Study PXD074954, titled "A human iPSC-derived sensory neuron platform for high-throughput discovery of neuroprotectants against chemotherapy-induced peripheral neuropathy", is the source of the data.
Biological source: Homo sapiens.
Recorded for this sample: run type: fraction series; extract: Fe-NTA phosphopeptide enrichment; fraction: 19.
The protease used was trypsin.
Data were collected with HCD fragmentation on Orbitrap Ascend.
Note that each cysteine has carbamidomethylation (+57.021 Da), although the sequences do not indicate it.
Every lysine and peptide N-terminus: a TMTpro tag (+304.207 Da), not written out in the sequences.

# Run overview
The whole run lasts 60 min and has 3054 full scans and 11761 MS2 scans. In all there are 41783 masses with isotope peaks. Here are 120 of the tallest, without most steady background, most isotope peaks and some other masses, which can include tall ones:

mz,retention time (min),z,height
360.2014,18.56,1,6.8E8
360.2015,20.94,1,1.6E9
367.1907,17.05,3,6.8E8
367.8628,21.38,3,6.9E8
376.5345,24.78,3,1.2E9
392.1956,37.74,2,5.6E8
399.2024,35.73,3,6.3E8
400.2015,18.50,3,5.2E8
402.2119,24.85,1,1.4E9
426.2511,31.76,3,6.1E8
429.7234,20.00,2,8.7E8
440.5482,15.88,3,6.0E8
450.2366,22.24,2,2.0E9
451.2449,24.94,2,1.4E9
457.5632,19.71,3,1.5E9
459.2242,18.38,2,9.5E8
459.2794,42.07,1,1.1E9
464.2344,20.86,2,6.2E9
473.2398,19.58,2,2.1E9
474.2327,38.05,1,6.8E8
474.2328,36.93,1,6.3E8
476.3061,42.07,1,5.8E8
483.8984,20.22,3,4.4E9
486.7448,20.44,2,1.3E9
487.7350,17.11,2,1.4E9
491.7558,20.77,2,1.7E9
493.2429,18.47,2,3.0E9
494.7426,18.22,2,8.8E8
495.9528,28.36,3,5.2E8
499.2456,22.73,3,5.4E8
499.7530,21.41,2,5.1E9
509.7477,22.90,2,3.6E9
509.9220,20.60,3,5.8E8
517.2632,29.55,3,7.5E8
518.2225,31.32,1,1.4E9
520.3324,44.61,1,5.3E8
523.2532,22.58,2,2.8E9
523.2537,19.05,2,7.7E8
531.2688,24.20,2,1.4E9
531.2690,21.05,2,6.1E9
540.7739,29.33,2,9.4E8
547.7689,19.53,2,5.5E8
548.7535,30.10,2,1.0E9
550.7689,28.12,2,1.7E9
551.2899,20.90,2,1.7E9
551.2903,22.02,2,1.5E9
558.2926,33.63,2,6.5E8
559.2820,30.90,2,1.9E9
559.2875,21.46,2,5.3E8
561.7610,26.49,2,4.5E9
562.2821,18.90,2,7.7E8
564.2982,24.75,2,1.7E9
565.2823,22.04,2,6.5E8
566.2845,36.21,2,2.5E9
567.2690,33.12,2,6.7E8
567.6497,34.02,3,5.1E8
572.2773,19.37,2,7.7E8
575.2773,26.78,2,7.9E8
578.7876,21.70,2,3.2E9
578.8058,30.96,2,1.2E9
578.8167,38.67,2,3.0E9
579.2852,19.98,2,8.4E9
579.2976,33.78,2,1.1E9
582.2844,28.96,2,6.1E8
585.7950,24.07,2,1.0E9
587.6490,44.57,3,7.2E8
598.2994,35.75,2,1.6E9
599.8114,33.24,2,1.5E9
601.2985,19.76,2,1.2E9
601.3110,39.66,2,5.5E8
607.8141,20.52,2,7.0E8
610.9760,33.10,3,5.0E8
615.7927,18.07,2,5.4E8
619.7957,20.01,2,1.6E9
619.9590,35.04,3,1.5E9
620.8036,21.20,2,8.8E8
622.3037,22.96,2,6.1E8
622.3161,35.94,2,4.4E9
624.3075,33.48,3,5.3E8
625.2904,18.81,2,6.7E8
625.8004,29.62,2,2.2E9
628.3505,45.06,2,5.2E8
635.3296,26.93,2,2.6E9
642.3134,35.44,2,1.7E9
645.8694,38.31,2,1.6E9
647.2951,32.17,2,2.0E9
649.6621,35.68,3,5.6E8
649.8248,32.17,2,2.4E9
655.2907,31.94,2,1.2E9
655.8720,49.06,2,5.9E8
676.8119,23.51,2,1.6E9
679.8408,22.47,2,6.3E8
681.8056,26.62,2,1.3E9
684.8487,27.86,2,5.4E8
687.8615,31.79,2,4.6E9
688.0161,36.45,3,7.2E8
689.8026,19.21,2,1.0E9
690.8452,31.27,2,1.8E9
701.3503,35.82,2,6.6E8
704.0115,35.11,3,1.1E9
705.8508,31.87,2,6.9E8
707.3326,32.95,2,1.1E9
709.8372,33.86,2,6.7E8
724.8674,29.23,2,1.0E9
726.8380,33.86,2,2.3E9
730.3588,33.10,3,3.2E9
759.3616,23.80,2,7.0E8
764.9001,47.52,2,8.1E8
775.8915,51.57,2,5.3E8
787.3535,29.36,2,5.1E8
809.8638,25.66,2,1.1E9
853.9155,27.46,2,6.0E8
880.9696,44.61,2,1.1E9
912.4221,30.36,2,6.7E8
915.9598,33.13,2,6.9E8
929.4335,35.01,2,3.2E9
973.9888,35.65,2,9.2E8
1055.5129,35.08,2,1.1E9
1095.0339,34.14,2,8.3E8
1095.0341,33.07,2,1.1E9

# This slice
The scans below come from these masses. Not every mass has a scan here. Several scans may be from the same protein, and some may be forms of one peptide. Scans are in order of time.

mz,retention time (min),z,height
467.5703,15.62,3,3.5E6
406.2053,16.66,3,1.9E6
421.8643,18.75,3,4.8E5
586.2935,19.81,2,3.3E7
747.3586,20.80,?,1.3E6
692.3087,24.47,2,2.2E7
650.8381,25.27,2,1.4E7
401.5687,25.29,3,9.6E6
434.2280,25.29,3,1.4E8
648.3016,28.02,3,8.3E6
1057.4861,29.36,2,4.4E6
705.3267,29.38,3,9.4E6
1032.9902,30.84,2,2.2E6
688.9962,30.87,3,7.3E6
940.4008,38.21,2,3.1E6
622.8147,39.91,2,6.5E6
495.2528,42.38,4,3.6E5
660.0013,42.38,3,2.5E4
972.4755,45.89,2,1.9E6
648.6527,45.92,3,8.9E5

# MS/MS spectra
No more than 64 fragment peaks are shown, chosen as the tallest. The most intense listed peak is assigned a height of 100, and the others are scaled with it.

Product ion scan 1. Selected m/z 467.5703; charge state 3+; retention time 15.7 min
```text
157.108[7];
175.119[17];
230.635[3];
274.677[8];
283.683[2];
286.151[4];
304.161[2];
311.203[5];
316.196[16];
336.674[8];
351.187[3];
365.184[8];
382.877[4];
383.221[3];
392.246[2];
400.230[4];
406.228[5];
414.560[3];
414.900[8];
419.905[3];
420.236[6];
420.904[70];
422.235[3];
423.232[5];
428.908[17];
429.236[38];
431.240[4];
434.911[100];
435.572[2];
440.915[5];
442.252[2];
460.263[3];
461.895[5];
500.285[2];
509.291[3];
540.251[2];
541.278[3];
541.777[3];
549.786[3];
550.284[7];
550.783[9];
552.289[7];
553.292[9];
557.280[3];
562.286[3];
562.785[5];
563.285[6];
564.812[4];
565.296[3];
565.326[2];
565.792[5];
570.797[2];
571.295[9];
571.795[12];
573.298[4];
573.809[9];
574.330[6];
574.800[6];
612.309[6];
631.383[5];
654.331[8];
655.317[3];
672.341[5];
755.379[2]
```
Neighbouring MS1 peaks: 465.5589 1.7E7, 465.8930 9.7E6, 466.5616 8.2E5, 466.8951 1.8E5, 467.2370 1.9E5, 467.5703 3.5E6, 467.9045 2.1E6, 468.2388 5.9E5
Labelled peaks: 157.108 (y1-H2O+), 175.119 (y1+), 230.635 (y3++), 274.677 (b2++), 286.151 (y2-H2O+), 304.161 (y2+), 316.196 (b3-H3PO4++), 336.674 (y5++), 365.184 (b3++), 392.246 (b1+), 422.235 (b5-H3PO4++), 434.911 (parent-H3PO4+++), 442.252 (y3-H2O+), 460.263 (y3+), 461.895 (parent-NH3+++), 500.285 (b6-H3PO4++), 557.280 (y4-H2O+), 564.812 (b7-H3PO4++), 631.383 (b3-H3PO4+), 654.331 (y5-H2O+), 655.317 (y5-NH3+), 672.341 (y5+), 755.379 (y6-H3PO4+)
Candidate: SRT(+79.97)PDRER (almost certain, 99%)
Source protein: Probable ATP-dependent RNA helicase DDX23 (DDX23, Q9BUQ8)

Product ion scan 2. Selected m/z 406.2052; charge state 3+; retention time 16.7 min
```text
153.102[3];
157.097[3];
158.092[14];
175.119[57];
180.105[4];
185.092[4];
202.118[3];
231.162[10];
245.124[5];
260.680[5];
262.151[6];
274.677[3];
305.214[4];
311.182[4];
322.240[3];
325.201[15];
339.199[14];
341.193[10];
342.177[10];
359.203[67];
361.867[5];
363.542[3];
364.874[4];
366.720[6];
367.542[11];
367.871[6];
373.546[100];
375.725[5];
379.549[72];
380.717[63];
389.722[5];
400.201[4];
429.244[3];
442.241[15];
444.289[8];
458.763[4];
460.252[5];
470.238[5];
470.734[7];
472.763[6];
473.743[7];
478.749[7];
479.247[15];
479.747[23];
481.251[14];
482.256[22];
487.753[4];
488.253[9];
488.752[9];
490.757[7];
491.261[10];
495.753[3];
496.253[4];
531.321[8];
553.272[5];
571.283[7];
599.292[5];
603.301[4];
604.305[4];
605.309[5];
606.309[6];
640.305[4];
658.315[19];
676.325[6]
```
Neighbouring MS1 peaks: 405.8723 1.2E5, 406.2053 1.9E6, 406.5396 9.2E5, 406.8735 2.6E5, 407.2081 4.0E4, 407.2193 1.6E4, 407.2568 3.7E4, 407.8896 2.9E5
Labelled peaks: 157.097 (int PS-CO), 158.092 (y1-NH3+), 175.119 (y1+), 180.105 (y3++), 185.092 (int PS), 231.162 (b1++), 245.124 (y2-NH3+), 262.151 (y2+), 274.677 (b2++), 305.214 (tag ion), 339.199 (b3++), 341.193 (y3-H2O+), 342.177 (y3-NH3+), 359.203 (y3+), 373.546 (parent-H3PO4+++), 380.717 (b4-H3PO4++), 400.201 (parent-H2O+++), 429.244 (b5-H3PO4++), 442.241 (y4-H3PO4+), 472.763 (b6-H3PO4++), 531.321 (b2-NH3+), 571.283 (y5-H3PO4+), 658.315 (y6-H3PO4+)
Candidate: RSET(+79.97)PSR (highly likely, 90%)
Source protein: NF-X1-type zinc finger protein NFXL1 (NFXL1, Q6ZNB6)

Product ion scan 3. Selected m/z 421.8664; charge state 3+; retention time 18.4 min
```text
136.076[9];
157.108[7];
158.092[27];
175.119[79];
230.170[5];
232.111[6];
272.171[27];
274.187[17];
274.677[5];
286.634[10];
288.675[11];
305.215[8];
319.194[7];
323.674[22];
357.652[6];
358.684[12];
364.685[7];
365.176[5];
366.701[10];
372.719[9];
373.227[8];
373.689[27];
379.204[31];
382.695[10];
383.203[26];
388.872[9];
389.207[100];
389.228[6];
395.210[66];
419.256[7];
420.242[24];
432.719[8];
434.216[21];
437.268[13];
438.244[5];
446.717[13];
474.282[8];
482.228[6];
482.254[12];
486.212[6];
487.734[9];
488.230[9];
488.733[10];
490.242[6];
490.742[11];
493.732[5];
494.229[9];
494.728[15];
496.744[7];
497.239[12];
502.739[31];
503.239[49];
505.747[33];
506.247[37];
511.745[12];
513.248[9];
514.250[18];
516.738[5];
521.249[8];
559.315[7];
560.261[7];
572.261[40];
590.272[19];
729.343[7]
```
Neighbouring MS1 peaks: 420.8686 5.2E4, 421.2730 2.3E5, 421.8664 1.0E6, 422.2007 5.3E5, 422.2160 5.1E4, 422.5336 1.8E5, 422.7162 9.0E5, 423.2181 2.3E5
Labelled peaks: 157.108 (y1-H2O+), 158.092 (y1-NH3+), 175.119 (y1+), 274.187 (y2+), 288.675 (b2++), 305.215 (tag ion), 366.701 (b4-H3PO4++), 373.689 (y6-H3PO4++), 389.207 (parent-H3PO4+++), 420.242 (b1+), 434.216 (y3+), 446.717 (b5-H3PO4++), 503.239 (y4-H2O+), 521.249 (y4+), 559.315 (b2-NH3+), 590.272 (y5-H3PO4+)
Candidate: DRS(+79.97)SCVR (more likely than not, 75%); alternatively DRSS(+79.97)CVR (less likely, 25%)
Source protein: NK-tumor recognition protein (NKTR, P30414)

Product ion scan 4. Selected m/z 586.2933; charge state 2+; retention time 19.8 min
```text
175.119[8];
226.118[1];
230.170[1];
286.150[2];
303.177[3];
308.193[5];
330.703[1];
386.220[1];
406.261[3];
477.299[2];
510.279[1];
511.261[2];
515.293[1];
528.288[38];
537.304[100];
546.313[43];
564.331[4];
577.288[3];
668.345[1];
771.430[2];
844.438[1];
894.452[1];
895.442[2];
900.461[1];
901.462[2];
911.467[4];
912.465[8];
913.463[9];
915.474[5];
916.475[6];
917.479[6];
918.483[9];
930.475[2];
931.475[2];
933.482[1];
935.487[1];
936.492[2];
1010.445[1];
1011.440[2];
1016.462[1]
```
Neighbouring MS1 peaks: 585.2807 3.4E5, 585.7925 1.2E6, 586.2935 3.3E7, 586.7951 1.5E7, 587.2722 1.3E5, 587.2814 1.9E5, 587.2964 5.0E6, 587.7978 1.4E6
Labelled peaks: 175.119 (y1+), 226.118 (int PQ), 286.150 (y2-NH3+), 303.177 (y2+), 406.261 (b1+), 477.299 (b2+), 510.279 (y4-H2O+), 511.261 (y4-NH3+), 528.288 (y4+), 537.304 (parent-H3PO4++), 577.288 (parent-H2O++), 668.345 (y6-H3PO4+), 771.430 (b5-H3PO4+)
Candidate: TAS(+79.97)PQQR (almost certain, 99%)
Source protein: CCR4-NOT transcription complex subunit 1 (CNOT1, A5YKK6)

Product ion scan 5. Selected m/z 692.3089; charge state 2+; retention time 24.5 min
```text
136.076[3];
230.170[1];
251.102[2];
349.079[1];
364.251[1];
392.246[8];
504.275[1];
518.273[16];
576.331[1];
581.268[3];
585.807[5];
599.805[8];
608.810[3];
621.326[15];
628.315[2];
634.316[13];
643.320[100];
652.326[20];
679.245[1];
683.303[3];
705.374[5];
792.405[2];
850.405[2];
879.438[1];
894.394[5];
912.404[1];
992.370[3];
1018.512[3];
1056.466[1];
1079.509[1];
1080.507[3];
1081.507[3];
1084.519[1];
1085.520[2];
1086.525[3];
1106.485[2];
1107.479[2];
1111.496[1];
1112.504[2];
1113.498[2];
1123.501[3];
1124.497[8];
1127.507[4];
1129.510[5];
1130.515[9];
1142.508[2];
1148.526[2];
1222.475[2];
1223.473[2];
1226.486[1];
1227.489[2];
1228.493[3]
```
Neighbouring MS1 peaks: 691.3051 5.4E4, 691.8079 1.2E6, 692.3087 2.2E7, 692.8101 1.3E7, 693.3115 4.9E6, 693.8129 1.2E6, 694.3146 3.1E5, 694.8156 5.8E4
Labelled peaks: 136.076 (imm(Y)), 251.102 (y2-H3PO4+), 349.079 (y2+), 364.251 (a1+), 392.246 (b1+), 518.273 (b7++), 576.331 (b3+), 581.268 (y5-H3PO4+), 599.805 (b8++), 643.320 (parent-H3PO4++), 679.245 (y5+), 683.303 (parent-H2O++), 705.374 (b4+), 792.405 (b5+), 879.438 (b6+), 894.394 (y8-H3PO4+), 992.370 (y8+), 1018.512 (b7-NH3+)
Candidate: SPSESSRYS(+79.97) (almost certain, 99%)
Source protein: NK-tumor recognition protein (NKTR, P30414)

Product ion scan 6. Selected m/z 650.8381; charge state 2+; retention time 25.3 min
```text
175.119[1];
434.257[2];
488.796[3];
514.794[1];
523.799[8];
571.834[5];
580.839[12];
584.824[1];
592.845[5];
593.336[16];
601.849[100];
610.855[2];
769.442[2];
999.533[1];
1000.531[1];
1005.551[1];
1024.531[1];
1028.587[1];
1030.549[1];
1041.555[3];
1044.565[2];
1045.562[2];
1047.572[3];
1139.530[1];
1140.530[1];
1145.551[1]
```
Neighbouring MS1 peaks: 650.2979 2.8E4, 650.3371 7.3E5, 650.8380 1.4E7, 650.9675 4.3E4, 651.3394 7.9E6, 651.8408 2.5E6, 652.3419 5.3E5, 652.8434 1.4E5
Labelled peaks: 175.119 (y1+), 434.257 (b1+), 514.794 (b7-H3PO4++), 601.849 (parent-H3PO4++), 769.442 (y7-H3PO4+), 1028.587 (b7-H3PO4+)
Candidate: EGNVRVS(+79.97)R (highly likely, 90%)
Source protein: Guanine nucleotide-binding protein G(I)/G(S)/G(T) subunit beta-1 (GNB1, P62873) (or a close relative)

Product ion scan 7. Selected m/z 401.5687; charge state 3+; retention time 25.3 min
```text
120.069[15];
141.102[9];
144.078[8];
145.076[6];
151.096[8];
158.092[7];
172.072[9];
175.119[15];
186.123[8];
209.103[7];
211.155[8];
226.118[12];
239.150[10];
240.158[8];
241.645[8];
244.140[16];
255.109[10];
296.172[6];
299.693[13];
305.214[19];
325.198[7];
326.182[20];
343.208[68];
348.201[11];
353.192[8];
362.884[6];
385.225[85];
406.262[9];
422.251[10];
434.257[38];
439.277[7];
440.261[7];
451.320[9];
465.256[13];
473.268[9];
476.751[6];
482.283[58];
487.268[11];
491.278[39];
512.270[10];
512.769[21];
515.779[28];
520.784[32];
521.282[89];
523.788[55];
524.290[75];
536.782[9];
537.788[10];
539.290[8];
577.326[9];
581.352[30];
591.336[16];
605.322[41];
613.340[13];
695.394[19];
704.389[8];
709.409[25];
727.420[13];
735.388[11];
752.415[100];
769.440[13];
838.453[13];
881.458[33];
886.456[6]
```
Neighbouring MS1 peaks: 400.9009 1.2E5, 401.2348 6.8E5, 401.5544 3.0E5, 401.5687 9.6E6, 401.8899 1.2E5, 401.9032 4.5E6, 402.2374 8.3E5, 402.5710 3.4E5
Labelled peaks: 144.078 (int GN-CO), 158.092 (y1-NH3+), 172.072 (int GN), 175.119 (y1+), 241.645 (y4-NH3++), 244.140 (y2+), 299.693 (y5++), 305.214 (tag ion), 325.198 (y3-H2O+), 326.182 (y3-NH3+), 343.208 (y3+), 348.201 (y6-NH3++), 385.225 (y7++), 406.262 (a1+), 434.257 (b1+), 473.268 (b2-H2O+), 482.283 (y4-NH3+), 491.278 (b2+), 577.326 (a3+), 581.352 (y5-NH3+), 605.322 (b3+), 695.394 (y6-NH3+), 704.389 (b4+), 752.415 (y7-NH3+), 769.440 (y7+)
Candidate: EGNVRVS(-18.01)R (highly likely, 90%)
Source protein: Guanine nucleotide-binding protein G(I)/G(S)/G(T) subunit beta-1 (GNB1, P62873) (or a close relative)

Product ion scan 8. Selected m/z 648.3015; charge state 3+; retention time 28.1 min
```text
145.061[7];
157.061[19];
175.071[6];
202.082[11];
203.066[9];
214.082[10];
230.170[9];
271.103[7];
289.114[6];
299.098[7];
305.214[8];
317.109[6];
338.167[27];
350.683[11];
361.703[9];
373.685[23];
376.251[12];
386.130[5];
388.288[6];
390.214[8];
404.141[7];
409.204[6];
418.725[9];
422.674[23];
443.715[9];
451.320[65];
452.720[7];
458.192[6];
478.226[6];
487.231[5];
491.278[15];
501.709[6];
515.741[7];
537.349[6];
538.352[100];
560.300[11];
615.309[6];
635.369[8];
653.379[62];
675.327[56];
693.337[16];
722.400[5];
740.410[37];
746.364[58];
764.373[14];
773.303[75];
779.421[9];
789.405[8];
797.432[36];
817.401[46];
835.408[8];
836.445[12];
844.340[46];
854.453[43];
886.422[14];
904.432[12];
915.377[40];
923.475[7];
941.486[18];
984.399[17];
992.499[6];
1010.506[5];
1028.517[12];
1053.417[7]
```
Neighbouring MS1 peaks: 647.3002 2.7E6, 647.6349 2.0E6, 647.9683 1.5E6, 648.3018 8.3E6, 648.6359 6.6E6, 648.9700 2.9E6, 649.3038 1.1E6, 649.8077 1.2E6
Labelled peaks: 145.061 (int SG), 157.061 (int SS-H2O), 175.071 (int SS), 202.082 (int SGG), 203.066 (int SD), 289.114 (int SSGG), 305.214 (tag ion), 317.109 (int GGSD), 361.703 (y4-H2O++), 376.251 (b1+), 390.214 (y5-H2O++), 418.725 (y6-H2O++), 451.320 (y1+), 491.278 (b2+), 538.352 (y2+), 560.300 (b3-H3PO4+), 635.369 (y3-H2O+), 653.379 (y3+), 675.327 (b4-H3PO4+), 722.400 (y4-H2O+), 740.410 (y4+), 746.364 (b5-H3PO4+), 773.303 (b4+), 779.421 (y5-H2O+), 797.432 (y5+), 817.401 (b6-H3PO4+), 836.445 (y6-H2O+), 844.340 (b5+), 854.453 (y6+), 904.432 (b7-H3PO4+), 915.377 (b6+), 923.475 (y7-H2O+), 941.486 (y7+), 984.399 (b7-H2O+), 1010.506 (y8-H2O+), 1028.517 (y8+)
Candidate: ADS(+79.97)DAASSGGSDSK (almost certain, 99%)
Source protein: Mediator of RNA polymerase II transcription subunit 26 (MED26, O95402)

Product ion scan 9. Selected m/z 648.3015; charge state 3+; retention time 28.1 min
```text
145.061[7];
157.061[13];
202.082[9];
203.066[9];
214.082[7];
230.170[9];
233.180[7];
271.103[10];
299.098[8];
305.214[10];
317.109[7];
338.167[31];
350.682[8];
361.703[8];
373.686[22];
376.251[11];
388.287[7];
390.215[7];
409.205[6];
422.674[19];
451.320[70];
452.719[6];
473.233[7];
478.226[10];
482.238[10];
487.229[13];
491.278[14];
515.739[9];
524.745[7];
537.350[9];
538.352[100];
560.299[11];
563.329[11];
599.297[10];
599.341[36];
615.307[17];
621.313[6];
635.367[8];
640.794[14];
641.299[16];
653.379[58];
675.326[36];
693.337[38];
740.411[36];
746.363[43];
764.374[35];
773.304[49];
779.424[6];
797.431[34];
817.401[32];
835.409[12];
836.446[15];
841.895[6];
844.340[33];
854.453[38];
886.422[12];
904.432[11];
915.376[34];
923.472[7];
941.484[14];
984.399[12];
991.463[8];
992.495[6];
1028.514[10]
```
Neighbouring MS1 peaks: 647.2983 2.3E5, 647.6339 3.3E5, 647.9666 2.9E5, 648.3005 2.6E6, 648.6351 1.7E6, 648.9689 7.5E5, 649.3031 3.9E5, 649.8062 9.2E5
Same precursor as scan 8 and at about the same time. The peaks in common include scan 8's y1+, y2+, y3+, y4+, y5+, y6+, y7+ and y8+.
Labelled peaks: 145.061 (int SG), 202.082 (int SGG), 203.066 (int SD), 305.214 (tag ion), 317.109 (int GGSD), 361.703 (y4-H2O++), 376.251 (b1+), 390.215 (y5-H2O++), 451.320 (y1+), 491.278 (b2+), 538.352 (y2+), 560.299 (b3-H3PO4+), 635.367 (y3-H2O+), 653.379 (y3+), 675.326 (b4-H3PO4+), 740.411 (y4+), 746.363 (b5-H3PO4+), 773.304 (b4+), 779.424 (y5-H2O+), 797.431 (y5+), 817.401 (b6-H3PO4+), 836.446 (y6-H2O+), 844.340 (b5+), 854.453 (y6+), 904.432 (b7-H3PO4+), 915.376 (b6+), 923.472 (y7-H2O+), 941.484 (y7+), 984.399 (b7-H2O+), 991.463 (b8-H3PO4+), 1028.514 (y8+)
Candidate: ADS(+79.97)DAASSGGSDSK (almost certain, 99%)
Source protein: Mediator of RNA polymerase II transcription subunit 26 (MED26, O95402)

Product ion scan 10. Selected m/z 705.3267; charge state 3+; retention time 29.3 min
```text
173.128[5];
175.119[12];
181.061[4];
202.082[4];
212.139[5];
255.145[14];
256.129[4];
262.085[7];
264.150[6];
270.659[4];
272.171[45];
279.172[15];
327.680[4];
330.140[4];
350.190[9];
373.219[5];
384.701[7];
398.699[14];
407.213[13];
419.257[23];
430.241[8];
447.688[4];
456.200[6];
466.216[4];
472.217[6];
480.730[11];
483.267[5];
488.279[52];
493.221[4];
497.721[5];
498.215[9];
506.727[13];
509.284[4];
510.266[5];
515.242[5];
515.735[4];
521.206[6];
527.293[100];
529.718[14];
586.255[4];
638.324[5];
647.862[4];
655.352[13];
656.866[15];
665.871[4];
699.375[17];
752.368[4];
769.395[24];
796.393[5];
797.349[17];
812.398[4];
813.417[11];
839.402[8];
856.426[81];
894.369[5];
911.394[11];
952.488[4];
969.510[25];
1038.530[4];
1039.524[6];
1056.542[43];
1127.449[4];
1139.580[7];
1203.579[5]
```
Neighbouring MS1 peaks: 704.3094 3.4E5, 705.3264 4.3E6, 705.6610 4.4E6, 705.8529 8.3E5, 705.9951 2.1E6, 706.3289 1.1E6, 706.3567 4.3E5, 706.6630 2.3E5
Labelled peaks: 175.119 (y1+), 202.082 (int SN), 255.145 (y2-NH3+), 256.129 (int PGT), 262.085 (int NM(+15.99)), 264.150 (y5++), 272.171 (y2+), 330.140 (int SNQ), 373.219 (y3+), 419.257 (b1+), 430.241 (y4+), 488.279 (b2-H3PO4+), 509.284 (y5-H2O+), 510.266 (y5-NH3+), 527.293 (y5+), 586.255 (b2+), 638.324 (y6-NH3+), 655.352 (y6+), 699.375 (b4-H3PO4+), 752.368 (y7-NH3+), 769.395 (y7+), 797.349 (b4+), 813.417 (b5-H3PO4+), 839.402 (y8-NH3+), 856.426 (y8+), 894.369 (b5-NH3+), 911.394 (b5+), 952.488 (y9-NH3+), 969.510 (y9+), 1038.530 (y10-H2O+), 1039.524 (y10-NH3+), 1056.542 (y10+), 1127.449 (b7-H2O+), 1139.580 (y11-CH4SO+), 1203.579 (y11+)
Candidate: NS(+79.97)PNNM(+15.99)SLSNQPGTPR (almost certain, 99%)
Source protein: Single-stranded DNA-binding protein 2 (SSBP2, P81877)

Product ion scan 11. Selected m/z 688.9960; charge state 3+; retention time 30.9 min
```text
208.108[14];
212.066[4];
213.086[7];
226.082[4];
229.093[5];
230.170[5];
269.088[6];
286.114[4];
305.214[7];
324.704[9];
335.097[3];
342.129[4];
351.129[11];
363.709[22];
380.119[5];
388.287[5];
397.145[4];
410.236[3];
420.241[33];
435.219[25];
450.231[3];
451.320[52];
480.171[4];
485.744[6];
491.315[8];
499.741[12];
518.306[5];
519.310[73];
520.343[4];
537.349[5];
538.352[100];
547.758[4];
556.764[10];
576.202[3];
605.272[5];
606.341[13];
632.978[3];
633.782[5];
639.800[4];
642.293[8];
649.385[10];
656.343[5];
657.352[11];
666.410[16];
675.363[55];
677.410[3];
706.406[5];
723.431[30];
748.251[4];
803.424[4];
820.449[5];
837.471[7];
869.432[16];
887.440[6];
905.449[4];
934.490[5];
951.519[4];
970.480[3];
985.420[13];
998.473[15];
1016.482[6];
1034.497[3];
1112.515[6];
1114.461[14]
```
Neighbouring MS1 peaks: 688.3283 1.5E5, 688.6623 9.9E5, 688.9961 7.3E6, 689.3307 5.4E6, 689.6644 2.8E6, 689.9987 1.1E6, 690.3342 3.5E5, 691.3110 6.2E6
Labelled peaks: 213.086 (int PD), 229.093 (int NN), 286.114 (int NNG), 305.214 (tag ion), 324.704 (y3-H2O++), 342.129 (int PDE), 410.236 (y5-H2O++), 420.241 (b1+), 451.320 (y1+), 491.315 (a2+), 519.310 (b2+), 520.343 (y2-H2O+), 538.352 (y2+), 606.341 (b3+), 649.385 (y3-NH3+), 656.343 (parent-H3PO4+++), 666.410 (y3+), 675.363 (b4-H3PO4+), 706.406 (y4-NH3+), 723.431 (y4+), 820.449 (y5-NH3+), 837.471 (y5+), 887.440 (b6-H3PO4+), 934.490 (y6-NH3+), 951.519 (y6+), 985.420 (b6+), 1016.482 (b7-H3PO4+), 1114.461 (b7+)
Candidate: DVSS(+79.97)PDENNGQSK (almost certain, 99%)
Source protein: Zinc finger and BTB domain-containing protein 14 (ZBTB14, O43829)

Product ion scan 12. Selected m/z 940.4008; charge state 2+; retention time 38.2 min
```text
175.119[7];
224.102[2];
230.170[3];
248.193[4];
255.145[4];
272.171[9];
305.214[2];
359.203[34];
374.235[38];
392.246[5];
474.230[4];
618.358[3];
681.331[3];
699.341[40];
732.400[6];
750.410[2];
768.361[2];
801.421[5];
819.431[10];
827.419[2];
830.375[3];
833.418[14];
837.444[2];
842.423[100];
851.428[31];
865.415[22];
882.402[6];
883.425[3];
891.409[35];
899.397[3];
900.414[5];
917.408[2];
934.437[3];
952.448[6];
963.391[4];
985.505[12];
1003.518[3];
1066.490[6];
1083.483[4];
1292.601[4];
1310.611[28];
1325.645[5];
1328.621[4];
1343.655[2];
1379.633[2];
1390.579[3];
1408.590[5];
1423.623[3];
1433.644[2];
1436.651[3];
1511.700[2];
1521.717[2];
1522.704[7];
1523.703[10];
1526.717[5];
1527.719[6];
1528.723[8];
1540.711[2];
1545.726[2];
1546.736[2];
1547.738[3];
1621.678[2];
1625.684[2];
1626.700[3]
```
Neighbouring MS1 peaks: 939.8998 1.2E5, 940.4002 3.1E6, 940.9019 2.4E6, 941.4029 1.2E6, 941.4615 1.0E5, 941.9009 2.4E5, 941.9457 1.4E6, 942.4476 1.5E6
Labelled peaks: 175.119 (y1+), 255.145 (y2-NH3+), 272.171 (y2+), 305.214 (tag ion), 359.203 (y3+), 474.230 (y4+), 618.358 (b3-H3PO4+), 681.331 (y6-H2O+), 699.341 (y6+), 732.400 (b4-H3PO4+), 768.361 (y7-H3PO4+), 819.431 (b5-H3PO4+), 830.375 (b4+), 865.415 (y8-H3PO4+), 891.409 (parent-H3PO4++), 899.397 (b5-H2O+), 917.408 (b5+), 952.448 (y9-H3PO4+), 963.391 (y8+), 1066.490 (y10-H3PO4+), 1083.483 (b7-H3PO4+), 1310.611 (y12-H3PO4+), 1390.579 (y12-H2O+), 1408.590 (y12+), 1423.623 (b10-H3PO4+)
Candidate: S(+79.97)PFNSPS(+79.97)PQDSPR (almost certain, 99%)
Source protein: Nuclear factor 1 C-type (NFIC, P08651)

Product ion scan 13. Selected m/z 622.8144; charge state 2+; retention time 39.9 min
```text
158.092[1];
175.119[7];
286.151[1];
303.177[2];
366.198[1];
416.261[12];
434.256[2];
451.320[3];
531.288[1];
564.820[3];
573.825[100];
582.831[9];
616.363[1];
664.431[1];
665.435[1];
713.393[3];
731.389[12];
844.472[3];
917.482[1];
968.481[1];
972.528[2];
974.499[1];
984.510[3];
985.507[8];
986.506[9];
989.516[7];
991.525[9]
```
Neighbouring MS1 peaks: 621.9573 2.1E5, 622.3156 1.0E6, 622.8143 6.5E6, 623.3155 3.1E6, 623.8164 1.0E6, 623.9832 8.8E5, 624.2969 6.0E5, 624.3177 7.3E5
Labelled peaks: 158.092 (y1-NH3+), 175.119 (y1+), 286.151 (y2-NH3+), 303.177 (y2+), 416.261 (y3+), 434.256 (b1+), 531.288 (y4+), 573.825 (parent-H3PO4++), 616.363 (b3-H3PO4+), 713.393 (y6-H3PO4+), 731.389 (b4-H3PO4+), 844.472 (b5-H3PO4+), 972.528 (b6-H3PO4+)
Candidate: ELS(+79.97)DLQR (about even, 50%); alternatively EIS(+79.97)DIQR (about even, 50%)
Source protein: Ubiquitin-conjugating enzyme E2 D1 (UBE2D1, P51668) (or a close relative)

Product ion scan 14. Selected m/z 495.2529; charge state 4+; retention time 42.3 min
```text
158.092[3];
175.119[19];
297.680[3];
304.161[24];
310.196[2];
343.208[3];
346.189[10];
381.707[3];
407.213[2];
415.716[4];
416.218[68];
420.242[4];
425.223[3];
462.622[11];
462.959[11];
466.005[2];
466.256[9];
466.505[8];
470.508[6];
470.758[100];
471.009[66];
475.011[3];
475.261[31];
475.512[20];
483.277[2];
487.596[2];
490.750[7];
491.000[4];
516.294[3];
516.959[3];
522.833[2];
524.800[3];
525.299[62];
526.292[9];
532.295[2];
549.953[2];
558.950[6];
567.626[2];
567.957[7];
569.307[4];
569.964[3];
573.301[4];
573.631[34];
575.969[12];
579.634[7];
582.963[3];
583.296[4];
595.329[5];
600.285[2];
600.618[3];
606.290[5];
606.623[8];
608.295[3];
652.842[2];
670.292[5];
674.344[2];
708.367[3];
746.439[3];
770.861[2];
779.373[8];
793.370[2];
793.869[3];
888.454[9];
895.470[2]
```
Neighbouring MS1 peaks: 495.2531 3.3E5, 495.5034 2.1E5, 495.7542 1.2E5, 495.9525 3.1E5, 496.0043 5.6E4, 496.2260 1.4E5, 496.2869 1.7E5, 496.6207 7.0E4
Labelled peaks: 158.092 (y1-NH3+), 175.119 (y1+), 304.161 (y2+), 346.189 (b3++), 381.707 (b4++), 416.218 (b5-H3PO4++), 420.242 (b1+), 470.758 (parent-H3PO4++++), 471.009 (parent-H3PO4++++ 13C), 490.750 (parent-H2O++++), 491.000 (parent-NH3++++), 516.294 (y6-H2O++), 525.299 (y6++), 558.950 (b9+++), 595.329 (y8-H3PO4++), 600.285 (y7-NH3++), 652.842 (y9-H3PO4++), 674.344 (b3-NH3+), 746.439 (int PSKE)
Candidate: DRDAS(+79.97)PSKEER (almost certain, 98%)
Source protein: Probable ATP-dependent RNA helicase DDX23 (DDX23, Q9BUQ8)

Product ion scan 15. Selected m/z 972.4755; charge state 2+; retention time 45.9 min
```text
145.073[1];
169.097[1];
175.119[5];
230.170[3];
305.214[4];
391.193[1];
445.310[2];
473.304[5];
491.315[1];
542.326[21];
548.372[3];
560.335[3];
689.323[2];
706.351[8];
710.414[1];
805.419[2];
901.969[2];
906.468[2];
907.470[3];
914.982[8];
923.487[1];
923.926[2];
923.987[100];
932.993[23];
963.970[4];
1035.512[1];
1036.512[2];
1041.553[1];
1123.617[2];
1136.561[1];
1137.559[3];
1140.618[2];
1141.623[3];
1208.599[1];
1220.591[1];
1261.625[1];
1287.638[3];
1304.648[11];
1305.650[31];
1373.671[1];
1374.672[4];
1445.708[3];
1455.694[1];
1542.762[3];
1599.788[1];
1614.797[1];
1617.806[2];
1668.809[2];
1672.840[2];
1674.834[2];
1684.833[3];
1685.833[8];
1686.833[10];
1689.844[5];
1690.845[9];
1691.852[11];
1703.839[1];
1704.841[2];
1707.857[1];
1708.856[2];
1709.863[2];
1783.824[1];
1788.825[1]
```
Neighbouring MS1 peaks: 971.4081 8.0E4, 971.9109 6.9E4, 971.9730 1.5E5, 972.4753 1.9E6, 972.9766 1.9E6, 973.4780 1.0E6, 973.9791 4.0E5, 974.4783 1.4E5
Labelled peaks: 175.119 (y1+), 305.214 (tag ion), 391.193 (y3+), 445.310 (a2+), 473.304 (b2+), 542.326 (b3-H3PO4+), 689.323 (y6-NH3+), 706.351 (y6+), 710.414 (b5-H3PO4+), 805.419 (y7+), 906.468 (y8+), 923.487 (parent-H3PO4++), 963.970 (parent-NH3++), 1035.512 (y9+), 1041.553 (b8-H3PO4+), 1136.561 (y10+), 1140.618 (b9-H3PO4+), 1141.623 (b9-H3PO4+ 13C), 1220.591 (b9-H2O+), 1304.648 (y12+), 1373.671 (y13-H3PO4+)
Candidate: PAS(+79.97)PATETVPAFSER (almost certain, 99%)
Source protein: Staphylococcal nuclease domain-containing protein 1 (SND1, Q7KZF4)

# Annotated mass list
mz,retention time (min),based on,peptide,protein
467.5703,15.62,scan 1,SRT(+79.97)PDRER,DDX23
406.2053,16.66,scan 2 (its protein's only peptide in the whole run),RSET(+79.97)PSR,NFXL1 (rests on one peptide)
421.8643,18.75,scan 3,DRS(+79.97)SCVR (site uncertain),NKTR
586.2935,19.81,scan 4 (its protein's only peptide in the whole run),TAS(+79.97)PQQR,CNOT1 (rests on one peptide)
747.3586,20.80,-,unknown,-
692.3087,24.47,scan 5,SPSESSRYS(+79.97),NKTR
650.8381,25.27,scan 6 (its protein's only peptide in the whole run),EGNVRVS(+79.97)R,GNB1 (or a close relative) (rests on one peptide)
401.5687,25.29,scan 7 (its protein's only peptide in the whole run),EGNVRVS(-18.01)R,GNB1 (or a close relative) (rests on one peptide)
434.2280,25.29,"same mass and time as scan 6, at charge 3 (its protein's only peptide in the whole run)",EGNVRVS(+79.97)R,GNB1 (or a close relative) (rests on one peptide)
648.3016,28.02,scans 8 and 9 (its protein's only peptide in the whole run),ADS(+79.97)DAASSGGSDSK,MED26 (rests on one peptide)
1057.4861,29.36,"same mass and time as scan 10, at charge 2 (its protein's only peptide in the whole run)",NS(+79.97)PNNM(+15.99)SLSNQPGTPR,SSBP2 (rests on one peptide)
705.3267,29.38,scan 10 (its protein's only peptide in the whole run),NS(+79.97)PNNM(+15.99)SLSNQPGTPR,SSBP2 (rests on one peptide)
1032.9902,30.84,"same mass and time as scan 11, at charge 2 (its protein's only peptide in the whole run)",DVSS(+79.97)PDENNGQSK,ZBTB14 (rests on one peptide)
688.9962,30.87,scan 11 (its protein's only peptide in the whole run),DVSS(+79.97)PDENNGQSK,ZBTB14 (rests on one peptide)
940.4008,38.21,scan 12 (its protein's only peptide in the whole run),S(+79.97)PFNSPS(+79.97)PQDSPR,NFIC (rests on one peptide)
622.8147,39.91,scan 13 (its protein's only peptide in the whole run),ELS(+79.97)DLQR (I or L uncertain),UBE2D1 (or a close relative) (rests on one peptide)
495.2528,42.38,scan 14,DRDAS(+79.97)PSKEER,DDX23
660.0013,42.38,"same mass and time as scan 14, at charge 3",DRDAS(+79.97)PSKEER,DDX23
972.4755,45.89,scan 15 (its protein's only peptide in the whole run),PAS(+79.97)PATETVPAFSER,SND1 (rests on one peptide)
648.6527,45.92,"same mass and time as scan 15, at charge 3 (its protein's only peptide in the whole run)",PAS(+79.97)PATETVPAFSER,SND1 (rests on one peptide)

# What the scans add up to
- Scans 1 and 14: 2 peptides of Probable ATP-dependent RNA helicase DDX23 (DDX23, Q9BUQ8). These scans cover residues 10-20 and 23-30 of its 820 residues.
- Scans 3 and 5: 2 peptides of NK-tumor recognition protein (NKTR, P30414). These scans cover residues 790-796 and 1454-1462 of its 1462 residues.